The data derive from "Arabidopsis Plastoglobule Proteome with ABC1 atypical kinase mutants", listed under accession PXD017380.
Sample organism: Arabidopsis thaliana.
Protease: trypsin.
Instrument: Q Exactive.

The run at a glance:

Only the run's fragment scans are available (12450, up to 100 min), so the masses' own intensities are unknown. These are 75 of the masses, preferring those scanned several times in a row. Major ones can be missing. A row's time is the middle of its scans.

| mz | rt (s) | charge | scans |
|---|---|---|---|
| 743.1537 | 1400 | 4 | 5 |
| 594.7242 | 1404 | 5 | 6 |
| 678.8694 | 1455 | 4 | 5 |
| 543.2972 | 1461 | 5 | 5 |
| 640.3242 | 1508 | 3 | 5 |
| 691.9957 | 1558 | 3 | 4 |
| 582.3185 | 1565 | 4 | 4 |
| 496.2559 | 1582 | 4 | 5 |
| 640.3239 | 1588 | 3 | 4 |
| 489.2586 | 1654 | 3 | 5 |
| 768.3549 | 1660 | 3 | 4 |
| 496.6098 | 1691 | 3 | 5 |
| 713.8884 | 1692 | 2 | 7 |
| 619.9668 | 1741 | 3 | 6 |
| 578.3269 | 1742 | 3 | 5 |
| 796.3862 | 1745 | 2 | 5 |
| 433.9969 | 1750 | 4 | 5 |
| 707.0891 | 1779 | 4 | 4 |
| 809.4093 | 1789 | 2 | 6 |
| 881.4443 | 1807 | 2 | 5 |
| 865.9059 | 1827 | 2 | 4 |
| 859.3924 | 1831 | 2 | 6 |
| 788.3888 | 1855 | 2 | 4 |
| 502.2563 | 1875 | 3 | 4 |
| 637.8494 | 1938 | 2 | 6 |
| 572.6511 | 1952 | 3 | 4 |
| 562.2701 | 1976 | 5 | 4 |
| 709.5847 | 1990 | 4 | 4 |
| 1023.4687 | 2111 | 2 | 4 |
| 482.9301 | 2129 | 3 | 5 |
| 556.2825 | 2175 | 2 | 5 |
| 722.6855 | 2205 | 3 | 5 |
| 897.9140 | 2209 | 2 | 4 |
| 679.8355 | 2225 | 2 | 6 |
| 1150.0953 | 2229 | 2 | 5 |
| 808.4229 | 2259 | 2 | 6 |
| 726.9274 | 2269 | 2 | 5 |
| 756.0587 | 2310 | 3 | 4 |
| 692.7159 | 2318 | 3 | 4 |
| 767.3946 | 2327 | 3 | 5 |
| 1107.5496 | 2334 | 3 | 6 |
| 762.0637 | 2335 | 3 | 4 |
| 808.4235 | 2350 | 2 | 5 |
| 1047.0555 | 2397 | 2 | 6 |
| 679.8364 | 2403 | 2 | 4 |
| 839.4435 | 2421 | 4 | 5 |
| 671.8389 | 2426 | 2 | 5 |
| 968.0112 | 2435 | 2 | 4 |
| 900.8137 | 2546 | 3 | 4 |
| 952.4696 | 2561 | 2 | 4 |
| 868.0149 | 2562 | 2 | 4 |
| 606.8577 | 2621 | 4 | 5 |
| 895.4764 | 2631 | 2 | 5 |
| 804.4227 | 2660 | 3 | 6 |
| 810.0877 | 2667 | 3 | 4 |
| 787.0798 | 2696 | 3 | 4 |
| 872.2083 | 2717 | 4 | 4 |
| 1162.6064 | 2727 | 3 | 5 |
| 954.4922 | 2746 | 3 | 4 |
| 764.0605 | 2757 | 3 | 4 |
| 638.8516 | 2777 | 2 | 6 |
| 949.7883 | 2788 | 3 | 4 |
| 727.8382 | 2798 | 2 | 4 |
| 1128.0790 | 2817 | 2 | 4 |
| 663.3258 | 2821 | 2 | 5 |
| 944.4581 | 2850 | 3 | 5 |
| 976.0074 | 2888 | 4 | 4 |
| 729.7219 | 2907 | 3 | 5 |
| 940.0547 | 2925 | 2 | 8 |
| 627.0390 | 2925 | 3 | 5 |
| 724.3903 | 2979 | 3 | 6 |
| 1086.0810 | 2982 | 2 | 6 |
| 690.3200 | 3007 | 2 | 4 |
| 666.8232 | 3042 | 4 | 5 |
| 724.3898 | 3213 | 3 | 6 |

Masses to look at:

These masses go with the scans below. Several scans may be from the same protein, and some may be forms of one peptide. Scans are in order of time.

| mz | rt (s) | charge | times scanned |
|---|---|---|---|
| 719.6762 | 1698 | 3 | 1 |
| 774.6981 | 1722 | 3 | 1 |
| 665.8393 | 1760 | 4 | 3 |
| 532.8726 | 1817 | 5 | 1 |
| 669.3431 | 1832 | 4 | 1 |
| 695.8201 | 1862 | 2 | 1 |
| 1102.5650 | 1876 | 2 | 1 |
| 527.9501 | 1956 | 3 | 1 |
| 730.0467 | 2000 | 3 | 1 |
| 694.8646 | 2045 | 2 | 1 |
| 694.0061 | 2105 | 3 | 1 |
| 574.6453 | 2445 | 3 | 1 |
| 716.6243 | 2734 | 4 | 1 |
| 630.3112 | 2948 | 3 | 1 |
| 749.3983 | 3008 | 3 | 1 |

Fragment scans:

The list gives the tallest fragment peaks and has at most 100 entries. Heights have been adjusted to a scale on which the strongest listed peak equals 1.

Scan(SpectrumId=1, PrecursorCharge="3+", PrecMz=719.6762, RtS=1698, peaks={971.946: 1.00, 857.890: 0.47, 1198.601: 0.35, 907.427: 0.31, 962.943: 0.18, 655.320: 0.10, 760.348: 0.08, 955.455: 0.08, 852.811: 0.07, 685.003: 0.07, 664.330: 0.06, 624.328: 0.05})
Best match: TIEVE[Methyl]EDEPVKEGEEGEPK
Assignment confidence: 0.15
Competing matches: TIEVEE[Methyl]DEPVKEGEEGEPK [0.15]; TIEVEEDE[Methyl]PVKEGEEGEPK [0.05]; TIEVEED[Methyl]EPVKEGEEGEPK [0.05]
The doubt is over which residue is modified.
Fragment matches (top candidate): 655.320 is y12-H2O++ | 664.330 is y12++ | 857.890 is y15++ | 907.427 is y16++ | 962.943 is y17-H2O++ | 971.946 is y17++ | 1198.601 is y11

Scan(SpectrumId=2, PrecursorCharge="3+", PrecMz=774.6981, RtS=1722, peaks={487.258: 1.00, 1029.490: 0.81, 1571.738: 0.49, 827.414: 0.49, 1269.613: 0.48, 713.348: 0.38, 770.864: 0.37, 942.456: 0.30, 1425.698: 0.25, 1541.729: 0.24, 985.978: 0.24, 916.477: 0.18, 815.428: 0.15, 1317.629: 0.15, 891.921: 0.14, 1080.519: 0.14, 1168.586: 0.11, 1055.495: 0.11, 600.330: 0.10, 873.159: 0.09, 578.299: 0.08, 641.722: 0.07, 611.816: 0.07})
Best match: YTSSTELDGVDTHTSQIPNEK
Assignment confidence: 0.99
Fragment matches: 487.258 is y4 | 600.330 is y5 | 713.348 is y13++ | 770.864 is y14++ | 815.428 is y7 | 827.414 is y15++ | 891.921 is y16++ | 916.477 is y8 | 942.456 is y17++ | 985.978 is y18++ | 1029.490 is y19++ | 1269.613 is y11 | 1425.698 is y13

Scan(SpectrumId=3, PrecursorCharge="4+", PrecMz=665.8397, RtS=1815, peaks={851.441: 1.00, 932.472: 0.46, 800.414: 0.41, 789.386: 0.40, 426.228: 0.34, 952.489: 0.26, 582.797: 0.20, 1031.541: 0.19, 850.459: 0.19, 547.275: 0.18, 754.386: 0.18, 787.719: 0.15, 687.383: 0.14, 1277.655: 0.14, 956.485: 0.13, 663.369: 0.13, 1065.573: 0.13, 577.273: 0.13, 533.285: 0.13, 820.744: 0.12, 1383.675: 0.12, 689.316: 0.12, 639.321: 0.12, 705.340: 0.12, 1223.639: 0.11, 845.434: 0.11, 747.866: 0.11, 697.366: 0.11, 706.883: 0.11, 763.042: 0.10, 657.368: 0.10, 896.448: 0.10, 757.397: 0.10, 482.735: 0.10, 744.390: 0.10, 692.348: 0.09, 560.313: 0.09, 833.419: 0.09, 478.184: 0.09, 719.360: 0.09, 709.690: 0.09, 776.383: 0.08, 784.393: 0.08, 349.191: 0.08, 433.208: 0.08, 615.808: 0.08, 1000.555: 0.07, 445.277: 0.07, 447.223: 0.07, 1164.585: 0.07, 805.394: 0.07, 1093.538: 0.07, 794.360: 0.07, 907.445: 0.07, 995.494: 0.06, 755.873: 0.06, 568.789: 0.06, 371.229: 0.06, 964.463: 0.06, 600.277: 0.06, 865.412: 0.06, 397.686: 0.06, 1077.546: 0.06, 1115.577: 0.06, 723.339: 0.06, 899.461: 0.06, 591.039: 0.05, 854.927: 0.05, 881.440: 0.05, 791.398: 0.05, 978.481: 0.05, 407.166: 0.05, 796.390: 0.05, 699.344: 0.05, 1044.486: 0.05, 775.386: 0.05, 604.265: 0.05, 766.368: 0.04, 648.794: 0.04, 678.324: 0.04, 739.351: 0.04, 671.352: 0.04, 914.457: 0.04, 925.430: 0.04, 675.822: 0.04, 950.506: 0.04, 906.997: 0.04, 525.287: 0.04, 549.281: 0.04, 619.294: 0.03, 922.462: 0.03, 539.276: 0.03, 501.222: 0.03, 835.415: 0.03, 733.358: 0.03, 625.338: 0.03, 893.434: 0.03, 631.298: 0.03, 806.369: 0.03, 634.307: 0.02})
Best match: SLVAYHEVGHAIC[Carbamidomethyl]GTLTPGHDAVQK
Assignment confidence: 0.99
Fragment matches: 349.191 is y6++ | 371.229 is b4 | 407.166 is PGHD internal | 426.228 is y8++ | 445.277 is y4 | 533.285 is y10++ | 547.275 is b10++ | 560.313 is y5 | 577.273 is PGHDAV internal | 582.797 is b11++ | 591.039 is y22++++ | 615.808 is y23++++ | 671.352 is b6 | 692.348 is y13++ | 697.366 is y6 | 709.690 is y20+++ | 719.360 is b13++ | 739.351 is b21+++ | 747.866 is b14++ | 754.386 is y7 | 763.042 is b22+++ | 775.386 is y15-H2O++ | 784.393 is y15++ | 787.719 is y22+++ | 789.386 is b15-H2O++ | 820.744 is y23+++ | 833.419 is y8-H2O | 851.441 is y8 | 854.927 is b16++ | 881.440 is y17++ | 896.448 is b17-H2O++ | 899.461 is b8 | 922.462 is y18-NH3++ | 952.489 is y9 | 956.485 is b9 | 995.494 is y19++ | 1065.573 is y10 | 1093.538 is b10 | 1164.585 is b11 | 1223.639 is y12 | 1277.655 is b12 | 1383.675 is y13

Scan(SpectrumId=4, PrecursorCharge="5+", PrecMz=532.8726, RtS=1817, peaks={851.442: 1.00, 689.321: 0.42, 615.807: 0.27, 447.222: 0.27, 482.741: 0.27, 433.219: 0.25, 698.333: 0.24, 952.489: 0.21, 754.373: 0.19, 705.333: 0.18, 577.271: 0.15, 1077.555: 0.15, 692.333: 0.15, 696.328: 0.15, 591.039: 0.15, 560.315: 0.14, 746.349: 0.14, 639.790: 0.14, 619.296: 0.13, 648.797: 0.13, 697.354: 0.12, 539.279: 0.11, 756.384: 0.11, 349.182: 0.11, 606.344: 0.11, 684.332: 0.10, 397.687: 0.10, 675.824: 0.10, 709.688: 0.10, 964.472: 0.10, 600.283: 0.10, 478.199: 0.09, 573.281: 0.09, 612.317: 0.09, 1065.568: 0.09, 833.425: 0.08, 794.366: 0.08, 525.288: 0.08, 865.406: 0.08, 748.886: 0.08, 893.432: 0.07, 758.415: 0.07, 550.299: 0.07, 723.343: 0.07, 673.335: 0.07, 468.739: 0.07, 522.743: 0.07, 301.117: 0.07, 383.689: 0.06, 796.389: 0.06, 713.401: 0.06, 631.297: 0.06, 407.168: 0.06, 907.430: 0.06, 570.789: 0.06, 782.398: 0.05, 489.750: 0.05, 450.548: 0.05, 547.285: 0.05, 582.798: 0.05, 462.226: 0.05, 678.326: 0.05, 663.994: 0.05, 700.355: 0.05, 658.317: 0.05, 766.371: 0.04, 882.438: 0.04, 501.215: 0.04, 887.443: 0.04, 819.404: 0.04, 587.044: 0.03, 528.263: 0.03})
The same neutral mass as scan 3, in a different charge state and at about the same time. The peaks in common include that scan's y6, y6++, y7, y8, y9, y10, y13++ and y20+++.
Best match: SLVAYHEVGHAIC[Carbamidomethyl]GTLTPGHDAVQK
Assignment confidence: 0.99
Fragment matches: 349.182 is y6++ | 407.168 is PGHD internal | 547.285 is b10++ | 560.315 is y5 | 577.271 is PGHDAV internal | 582.798 is b11++ | 612.317 is y12++ | 663.994 is y19+++ | 692.333 is y13++ | 697.354 is y6 | 709.688 is y20+++ | 748.886 is y14++ | 754.373 is y7 | 782.398 is b7-H2O | 833.425 is y8-H2O | 851.442 is y8 | 887.443 is parent+++ | 952.489 is y9 | 1065.568 is y10

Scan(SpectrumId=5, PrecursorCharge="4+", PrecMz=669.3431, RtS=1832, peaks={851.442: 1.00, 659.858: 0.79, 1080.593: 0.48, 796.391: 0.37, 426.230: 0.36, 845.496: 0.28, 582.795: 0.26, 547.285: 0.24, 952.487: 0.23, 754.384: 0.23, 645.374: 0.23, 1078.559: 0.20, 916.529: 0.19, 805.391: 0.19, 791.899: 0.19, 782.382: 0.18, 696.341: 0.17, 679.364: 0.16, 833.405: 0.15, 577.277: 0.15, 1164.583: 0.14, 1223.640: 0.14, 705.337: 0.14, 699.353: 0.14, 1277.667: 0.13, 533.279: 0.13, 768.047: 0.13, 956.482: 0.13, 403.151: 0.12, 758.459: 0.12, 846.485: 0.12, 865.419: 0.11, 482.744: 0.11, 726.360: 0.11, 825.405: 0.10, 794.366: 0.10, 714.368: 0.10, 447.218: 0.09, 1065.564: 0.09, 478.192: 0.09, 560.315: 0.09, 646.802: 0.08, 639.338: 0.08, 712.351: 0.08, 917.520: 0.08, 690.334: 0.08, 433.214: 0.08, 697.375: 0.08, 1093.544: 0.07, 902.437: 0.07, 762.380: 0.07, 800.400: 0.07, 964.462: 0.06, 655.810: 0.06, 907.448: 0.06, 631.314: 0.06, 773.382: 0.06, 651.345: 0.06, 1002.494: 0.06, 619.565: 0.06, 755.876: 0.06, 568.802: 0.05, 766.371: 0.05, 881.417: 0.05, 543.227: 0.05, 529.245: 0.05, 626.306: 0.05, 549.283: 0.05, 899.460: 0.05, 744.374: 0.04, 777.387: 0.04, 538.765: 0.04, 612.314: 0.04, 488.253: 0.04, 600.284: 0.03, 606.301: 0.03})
Against scan 3, this peptide measures about 14.01 Da heavier. Shared peaks include scan 3's y6, y7, y8, y8++, y9, y10, y10++ and y12. Shifted by that mass, divided by the ion's charge: that scan's b13++ to 726.360, y13++ to 699.353, y19++ to 1002.494, y20+++ to 714.368, y23+++ to 825.405.
Best match: SLVAYHEVGHAIC[Propionamide]GTLTPGHDAVQK
Assignment confidence: 0.90
Fragment matches: 426.230 is y8++ | 529.245 is YHEV internal | 533.279 is y10++ | 547.285 is b10++ | 560.315 is y5 | 577.277 is PGHDAV internal | 582.795 is b11++ | 612.314 is y12++ | 639.338 is b12++ | 679.364 is y6-H2O | 690.334 is y13-H2O++ | 697.375 is y6 | 699.353 is y13++ | 714.368 is y20+++ | 726.360 is b13++ | 754.384 is y7 | 755.876 is y14++ | 782.382 is b7-H2O | 796.391 is b15-H2O++ | 800.400 is b7 | 805.391 is b15++ | 825.405 is y23+++ | 851.442 is y8 | 899.460 is b8 | 952.487 is y9 | 956.482 is b9 | 1002.494 is y19++ | 1065.564 is y10 | 1093.544 is b10 | 1164.583 is b11 | 1223.640 is y12 | 1277.667 is b12

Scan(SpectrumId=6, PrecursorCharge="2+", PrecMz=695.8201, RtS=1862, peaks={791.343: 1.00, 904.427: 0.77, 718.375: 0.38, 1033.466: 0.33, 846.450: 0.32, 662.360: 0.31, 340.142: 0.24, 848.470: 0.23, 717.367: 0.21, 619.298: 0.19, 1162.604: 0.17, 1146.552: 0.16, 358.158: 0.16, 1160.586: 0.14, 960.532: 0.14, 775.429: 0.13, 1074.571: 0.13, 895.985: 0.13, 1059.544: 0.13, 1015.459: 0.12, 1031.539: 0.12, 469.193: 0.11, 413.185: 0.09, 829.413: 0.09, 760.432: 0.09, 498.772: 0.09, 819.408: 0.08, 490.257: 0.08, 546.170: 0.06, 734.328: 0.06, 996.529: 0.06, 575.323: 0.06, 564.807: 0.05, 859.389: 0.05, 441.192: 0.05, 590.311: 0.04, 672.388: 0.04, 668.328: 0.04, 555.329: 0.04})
Best match: EDLELGDEDEVK
Assignment confidence: 0.99
Fragment matches: 358.158 is b3 | 469.193 is b4-H2O | 490.257 is y4 | 619.298 is y5 | 734.328 is y6 | 791.343 is y7 | 904.427 is y8 | 1015.459 is y9-H2O | 1033.466 is y9 | 1146.552 is y10

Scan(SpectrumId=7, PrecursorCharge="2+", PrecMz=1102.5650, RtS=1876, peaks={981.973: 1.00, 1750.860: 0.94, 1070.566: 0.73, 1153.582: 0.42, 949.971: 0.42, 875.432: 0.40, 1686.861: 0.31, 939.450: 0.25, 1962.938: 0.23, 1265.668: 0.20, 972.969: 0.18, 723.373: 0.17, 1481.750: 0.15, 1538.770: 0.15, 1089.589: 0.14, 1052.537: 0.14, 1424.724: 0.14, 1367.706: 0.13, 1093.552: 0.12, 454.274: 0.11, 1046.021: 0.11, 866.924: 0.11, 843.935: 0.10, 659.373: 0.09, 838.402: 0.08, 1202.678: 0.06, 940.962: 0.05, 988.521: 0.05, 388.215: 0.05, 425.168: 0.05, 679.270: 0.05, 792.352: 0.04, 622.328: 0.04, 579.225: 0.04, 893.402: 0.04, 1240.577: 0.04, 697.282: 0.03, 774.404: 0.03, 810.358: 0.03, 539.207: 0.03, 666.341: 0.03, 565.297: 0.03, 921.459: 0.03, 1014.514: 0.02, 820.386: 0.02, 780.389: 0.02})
Best match: IKPDPDNGTITITDTGIGM[Oxidation]TK
Assignment confidence: 0.99
Fragment matches: 425.168 is PDPD internal | 454.274 is b4 | 539.207 is PDPDN internal | 565.297 is y5 | 622.328 is y6 | 659.373 is y7-CH4SO | 666.341 is b6 | 723.373 is y7 | 774.404 is y8-CH4SO | 780.389 is b7 | 820.386 is b8-NH3 | 838.402 is y8 | 866.924 is y17-H2O++ | 939.450 is y9 | 949.971 is y19-CH4SO++ | 972.969 is y19-H2O++ | 981.973 is y19++ | 1046.021 is y20++ | 1052.537 is y10 | 1070.566 is parent-CH4SO++ | 1089.589 is y11-CH4SO | 1093.552 is parent-H2O++ | 1153.582 is y11 | 1265.668 is b12 | 1367.706 is y13 | 1424.724 is y14 | 1481.750 is b14 | 1538.770 is y15 | 1686.861 is y17-CH4SO | 1750.860 is y17 | 1962.938 is y19

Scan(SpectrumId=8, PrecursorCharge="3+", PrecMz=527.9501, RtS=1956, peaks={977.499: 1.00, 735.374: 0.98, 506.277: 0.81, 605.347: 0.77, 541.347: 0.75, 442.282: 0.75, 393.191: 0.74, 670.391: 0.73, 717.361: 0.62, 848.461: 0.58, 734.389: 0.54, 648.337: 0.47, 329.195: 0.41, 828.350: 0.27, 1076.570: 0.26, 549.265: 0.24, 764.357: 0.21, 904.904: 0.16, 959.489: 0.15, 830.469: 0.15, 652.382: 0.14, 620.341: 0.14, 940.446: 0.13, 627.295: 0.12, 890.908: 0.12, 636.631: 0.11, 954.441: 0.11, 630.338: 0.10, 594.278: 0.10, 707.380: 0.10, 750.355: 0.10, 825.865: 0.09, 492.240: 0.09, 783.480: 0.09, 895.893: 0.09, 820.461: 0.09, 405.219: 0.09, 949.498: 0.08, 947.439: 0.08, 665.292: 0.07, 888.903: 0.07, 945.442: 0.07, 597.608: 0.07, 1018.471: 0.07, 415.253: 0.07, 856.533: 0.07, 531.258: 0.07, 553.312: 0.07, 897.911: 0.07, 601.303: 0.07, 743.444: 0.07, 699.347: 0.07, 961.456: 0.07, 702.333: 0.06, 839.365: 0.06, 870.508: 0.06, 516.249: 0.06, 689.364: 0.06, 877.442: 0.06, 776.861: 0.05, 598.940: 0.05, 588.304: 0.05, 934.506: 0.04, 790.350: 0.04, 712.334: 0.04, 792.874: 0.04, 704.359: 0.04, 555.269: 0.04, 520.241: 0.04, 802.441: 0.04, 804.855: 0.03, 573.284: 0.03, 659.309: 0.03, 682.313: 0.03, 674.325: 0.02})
Best match: KFESGVSLEVIAM[Oxidation]R
Assignment confidence: 0.99
Fragment matches: 329.195 is y3-CH4SO | 393.191 is y3 | 405.219 is b3 | 442.282 is y4-CH4SO | 492.240 is b4 | 506.277 is y4 | 531.258 is b5-H2O | 541.347 is y5-CH4SO | 549.265 is b5 | 605.347 is y5 | 620.341 is a6 | 648.337 is b6 | 670.391 is y6-CH4SO | 704.359 is b13++ | 707.380 is a7 | 717.361 is b7-H2O | 734.389 is y6 | 735.374 is b7 | 783.480 is y7-CH4SO | 820.461 is a8 | 848.461 is b8 | 870.508 is y8-CH4SO | 934.506 is y8 | 949.498 is a9 | 959.489 is b9-H2O | 977.499 is b9 | 1076.570 is b10

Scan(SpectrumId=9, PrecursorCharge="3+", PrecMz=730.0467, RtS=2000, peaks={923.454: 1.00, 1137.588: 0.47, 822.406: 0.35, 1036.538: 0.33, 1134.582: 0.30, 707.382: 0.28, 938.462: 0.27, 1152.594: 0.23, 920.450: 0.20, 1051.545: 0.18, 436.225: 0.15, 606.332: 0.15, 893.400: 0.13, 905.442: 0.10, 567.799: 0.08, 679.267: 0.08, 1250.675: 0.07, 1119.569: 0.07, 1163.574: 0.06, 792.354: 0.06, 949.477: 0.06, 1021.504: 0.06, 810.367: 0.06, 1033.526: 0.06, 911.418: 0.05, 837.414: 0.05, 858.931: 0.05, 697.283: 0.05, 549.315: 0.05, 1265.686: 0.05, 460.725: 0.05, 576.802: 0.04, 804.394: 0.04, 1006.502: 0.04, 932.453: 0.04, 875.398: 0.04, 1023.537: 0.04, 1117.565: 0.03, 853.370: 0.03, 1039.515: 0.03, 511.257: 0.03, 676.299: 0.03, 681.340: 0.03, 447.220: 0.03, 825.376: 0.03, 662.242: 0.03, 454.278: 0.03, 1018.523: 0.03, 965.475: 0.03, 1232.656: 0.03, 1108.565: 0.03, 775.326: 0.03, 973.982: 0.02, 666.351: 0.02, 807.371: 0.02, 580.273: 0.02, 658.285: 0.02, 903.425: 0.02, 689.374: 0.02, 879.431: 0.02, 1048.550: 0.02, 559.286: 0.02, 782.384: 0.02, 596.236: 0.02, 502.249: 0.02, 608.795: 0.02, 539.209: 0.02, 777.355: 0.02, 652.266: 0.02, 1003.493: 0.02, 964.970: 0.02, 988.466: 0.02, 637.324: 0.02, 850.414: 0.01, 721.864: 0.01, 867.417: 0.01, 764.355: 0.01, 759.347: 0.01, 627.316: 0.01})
Against scan 7, this peptide measures about 16.00 Da lighter. Shared peaks include scan 7's b6 and b12. Shifted by that mass: scan 7's y6 to 606.332, y7 to 707.382, y8 to 822.406, y9 to 923.454, y10 to 1036.538.
Best match: IKPDPDNGTITITDTGIGMTK
Assignment confidence: 0.99
Fragment matches: 436.225 is y4 | 460.725 is b9-H2O++ | 539.209 is PDPDN internal | 549.315 is y5 | 567.799 is b11-H2O++ | 576.802 is b11++ | 596.236 is PDPDNG internal | 606.332 is y6 | 666.351 is b6 | 689.374 is y7-H2O | 707.382 is y7 | 804.394 is y8-H2O | 822.406 is y8 | 837.414 is b8 | 858.931 is y17-H2O++ | 905.442 is y9-H2O | 920.450 is b9-H2O | 923.454 is y9 | 938.462 is b9 | 964.970 is y19-H2O++ | 965.475 is y19-NH3++ | 973.982 is y19++ | 1018.523 is y10-H2O | 1021.504 is b20++ | 1033.526 is b10-H2O | 1036.538 is y10 | 1051.545 is b10 | 1119.569 is y11-H2O | 1134.582 is b11-H2O | 1137.588 is y11 | 1152.594 is b11 | 1232.656 is y12-H2O | 1250.675 is y12 | 1265.686 is b12

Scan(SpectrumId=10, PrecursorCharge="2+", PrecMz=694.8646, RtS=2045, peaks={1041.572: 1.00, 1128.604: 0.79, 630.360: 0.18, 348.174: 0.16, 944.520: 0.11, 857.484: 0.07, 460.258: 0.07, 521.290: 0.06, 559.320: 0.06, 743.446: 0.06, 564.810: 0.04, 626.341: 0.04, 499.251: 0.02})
Best match: M[Oxidation]ISPSNIAVDIGR
Assignment confidence: 0.99
Fragment matches: 460.258 is y4 | 521.290 is y10++ | 559.320 is y5 | 564.810 is y11++ | 630.360 is y6 | 743.446 is y7 | 857.484 is y8 | 944.520 is y9 | 1041.572 is y10 | 1128.604 is y11

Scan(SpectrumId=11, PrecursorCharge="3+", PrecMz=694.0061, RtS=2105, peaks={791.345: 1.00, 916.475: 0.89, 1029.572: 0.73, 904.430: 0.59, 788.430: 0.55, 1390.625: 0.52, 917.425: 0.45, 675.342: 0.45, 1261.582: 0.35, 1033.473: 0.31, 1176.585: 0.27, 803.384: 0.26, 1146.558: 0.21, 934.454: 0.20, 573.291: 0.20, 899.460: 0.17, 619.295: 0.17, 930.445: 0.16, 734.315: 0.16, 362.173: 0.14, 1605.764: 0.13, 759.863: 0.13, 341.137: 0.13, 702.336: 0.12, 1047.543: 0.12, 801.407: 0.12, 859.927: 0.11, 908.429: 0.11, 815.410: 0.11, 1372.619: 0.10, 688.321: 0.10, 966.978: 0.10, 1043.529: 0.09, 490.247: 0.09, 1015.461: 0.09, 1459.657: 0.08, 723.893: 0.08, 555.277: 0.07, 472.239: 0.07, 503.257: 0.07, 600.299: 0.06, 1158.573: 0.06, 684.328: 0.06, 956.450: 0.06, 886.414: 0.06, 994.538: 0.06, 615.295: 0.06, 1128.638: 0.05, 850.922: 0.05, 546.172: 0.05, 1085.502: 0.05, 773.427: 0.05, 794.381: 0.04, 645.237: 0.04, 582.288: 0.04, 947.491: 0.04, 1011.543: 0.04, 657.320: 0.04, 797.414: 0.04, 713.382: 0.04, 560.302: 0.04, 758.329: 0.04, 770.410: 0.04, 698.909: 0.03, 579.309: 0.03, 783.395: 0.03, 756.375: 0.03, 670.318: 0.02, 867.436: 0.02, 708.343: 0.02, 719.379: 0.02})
Against scan 6, the neutral mass is about 689.37 Da heavier. Recurring here: scan 6's y4, y5, y6, y7, y8, y9 and y10. Shifted by that mass: that scan's b3 to 1047.543 (b9 here).
Best match: FVDISKEDLELGDEDEVK
Assignment confidence: 0.99
Fragment matches: 362.173 is b3 | 472.239 is y4-H2O | 490.247 is y4 | 619.295 is y5 | 734.315 is y6 | 759.863 is y13++ | 791.345 is y7 | 794.381 is y14-H2O++ | 801.407 is b7-H2O | 803.384 is y14++ | 850.922 is y15-H2O++ | 859.927 is y15++ | 886.414 is y8-H2O | 904.430 is y8 | 908.429 is y16-H2O++ | 917.425 is y16++ | 934.454 is b8 | 966.978 is y17++ | 1015.461 is y9-H2O | 1033.473 is y9 | 1047.543 is b9 | 1146.558 is y10 | 1158.573 is b10-H2O | 1176.585 is b10 | 1261.582 is y11 | 1372.619 is y12-H2O | 1390.625 is y12 | 1605.764 is y14

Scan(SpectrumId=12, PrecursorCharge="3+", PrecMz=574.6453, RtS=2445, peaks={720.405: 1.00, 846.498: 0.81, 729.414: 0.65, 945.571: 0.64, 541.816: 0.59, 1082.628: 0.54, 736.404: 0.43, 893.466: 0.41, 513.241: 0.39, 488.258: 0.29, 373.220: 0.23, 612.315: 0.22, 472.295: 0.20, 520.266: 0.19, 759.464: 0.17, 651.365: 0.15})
Best match: TYDFIHVSGIESLIK
Assignment confidence: 0.90
Fragment matches: 541.816 is y10++ | 720.405 is y13-H2O++ | 729.414 is y13++ | 759.464 is y7 | 846.498 is y8 | 945.571 is y9 | 1082.628 is y10

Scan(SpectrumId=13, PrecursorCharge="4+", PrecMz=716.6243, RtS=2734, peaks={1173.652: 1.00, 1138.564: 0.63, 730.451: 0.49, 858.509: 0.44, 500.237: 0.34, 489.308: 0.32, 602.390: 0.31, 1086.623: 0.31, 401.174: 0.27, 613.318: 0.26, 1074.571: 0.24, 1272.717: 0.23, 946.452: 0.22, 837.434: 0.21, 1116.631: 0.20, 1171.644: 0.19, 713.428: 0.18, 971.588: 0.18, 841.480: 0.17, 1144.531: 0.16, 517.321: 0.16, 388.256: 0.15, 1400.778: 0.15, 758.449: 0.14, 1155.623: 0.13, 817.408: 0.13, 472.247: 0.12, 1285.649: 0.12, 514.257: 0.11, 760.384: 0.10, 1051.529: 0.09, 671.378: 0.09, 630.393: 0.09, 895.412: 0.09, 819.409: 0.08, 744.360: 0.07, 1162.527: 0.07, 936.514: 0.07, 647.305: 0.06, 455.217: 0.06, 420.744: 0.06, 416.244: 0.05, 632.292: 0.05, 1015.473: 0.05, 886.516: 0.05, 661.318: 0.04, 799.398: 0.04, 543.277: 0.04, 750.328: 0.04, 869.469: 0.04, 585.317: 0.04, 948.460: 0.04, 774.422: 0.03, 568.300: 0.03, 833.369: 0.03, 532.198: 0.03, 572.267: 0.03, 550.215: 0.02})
Best match: AAEEVIFGESEVTTGAVSDLQQITGLAK
Assignment confidence: 0.99
Fragment matches: 388.256 is y4 | 401.174 is b4 | 420.744 is y8-H2O++ | 489.308 is y5 | 500.237 is b5 | 602.390 is y6 | 613.318 is b6 | 713.428 is y7-NH3 | 730.451 is y7 | 760.384 is b7 | 799.398 is b8-H2O | 817.408 is b8 | 841.480 is y8-NH3 | 858.509 is y8 | 946.452 is b9 | 971.588 is y9 | 1015.473 is b10-H2O | 1086.623 is y10 | 1144.531 is b11-H2O | 1155.623 is y11-H2O | 1162.527 is b11 | 1173.652 is y11 | 1272.717 is y12 | 1400.778 is y14

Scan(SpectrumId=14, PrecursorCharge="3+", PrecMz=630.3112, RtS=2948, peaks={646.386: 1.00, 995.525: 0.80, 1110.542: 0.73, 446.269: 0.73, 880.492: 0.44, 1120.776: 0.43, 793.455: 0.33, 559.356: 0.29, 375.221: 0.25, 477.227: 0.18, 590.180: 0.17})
Best match: [Acetyl]-AGVAFGSFDDSFSLASLR
Assignment confidence: 0.90
Fragment matches: 446.269 is y4 | 559.356 is y5 | 646.386 is y6 | 793.455 is y7 | 880.492 is y8 | 995.525 is y9 | 1110.542 is y10

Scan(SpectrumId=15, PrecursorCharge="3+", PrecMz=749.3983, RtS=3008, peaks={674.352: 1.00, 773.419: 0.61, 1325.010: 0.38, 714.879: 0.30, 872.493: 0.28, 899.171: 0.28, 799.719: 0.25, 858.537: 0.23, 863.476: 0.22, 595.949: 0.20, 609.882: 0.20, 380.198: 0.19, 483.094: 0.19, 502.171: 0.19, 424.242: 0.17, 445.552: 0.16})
Best match: AQTAVSLAIGDAFEVVGEELAR
Assignment confidence: 0.60
Fragment matches: 674.352 is y6 | 773.419 is y7 | 872.493 is y8

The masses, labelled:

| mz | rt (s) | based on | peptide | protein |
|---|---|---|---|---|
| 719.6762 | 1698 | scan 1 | TIEVE[Methyl]EDEPVKEGEEGEPK (only a guess) | HSP90-5, if the peptide is right |
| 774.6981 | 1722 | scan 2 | YTSSTELDGVDTHTSQIPNEK | SLH domain-containing protein (Q9FHB9) |
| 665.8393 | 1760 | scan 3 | SLVAYHEVGHAIC[Carbamidomethyl]GTLTPGHDAVQK | FTSH8 |
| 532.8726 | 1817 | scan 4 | SLVAYHEVGHAIC[Carbamidomethyl]GTLTPGHDAVQK | FTSH8 |
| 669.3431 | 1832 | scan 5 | SLVAYHEVGHAIC[Propionamide]GTLTPGHDAVQK | FTSH8 |
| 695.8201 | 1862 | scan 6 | EDLELGDEDEVK | HSP90-5 |
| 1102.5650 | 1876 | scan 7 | IKPDPDNGTITITDTGIGM[Oxidation]TK | HSP90-5 |
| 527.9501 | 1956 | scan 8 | KFESGVSLEVIAM[Oxidation]R | FTSH8 |
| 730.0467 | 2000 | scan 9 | IKPDPDNGTITITDTGIGMTK | HSP90-5 |
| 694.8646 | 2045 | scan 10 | M[Oxidation]ISPSNIAVDIGR | CHLP |
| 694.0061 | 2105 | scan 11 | FVDISKEDLELGDEDEVK | HSP90-5 |
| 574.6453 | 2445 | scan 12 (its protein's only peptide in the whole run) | TYDFIHVSGIESLIK | QUA3 (rests on one peptide) |
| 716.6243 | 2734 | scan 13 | AAEEVIFGESEVTTGAVSDLQQITGLAK | FTSH8 |
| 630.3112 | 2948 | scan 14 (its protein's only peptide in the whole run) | [Acetyl]-AGVAFGSFDDSFSLASLR | TIP2-1 (rests on one peptide) |
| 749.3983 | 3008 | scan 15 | AQTAVSLAIGDAFEVVGEELAR (uncertain) | SLH domain-containing protein (Q9FHB9), if the peptide is right |

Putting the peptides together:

- Scans 3, 4, 5, 8 and 13: 3 peptides of ATP-dependent zinc metalloprotease FTSH 8, chloroplastic (FTSH8, Q8W585). These scans cover residues 407-420, 476-500 and 541-568 of its 685 residues.
- Scans 6, 7, 9 and 11: 3 peptides of Heat shock protein 90-5, chloroplastic (HSP90-5, Q9SIF2). These scans cover residues 139-159 and 584-601 of its 780 residues. Scan 1 may belong here too.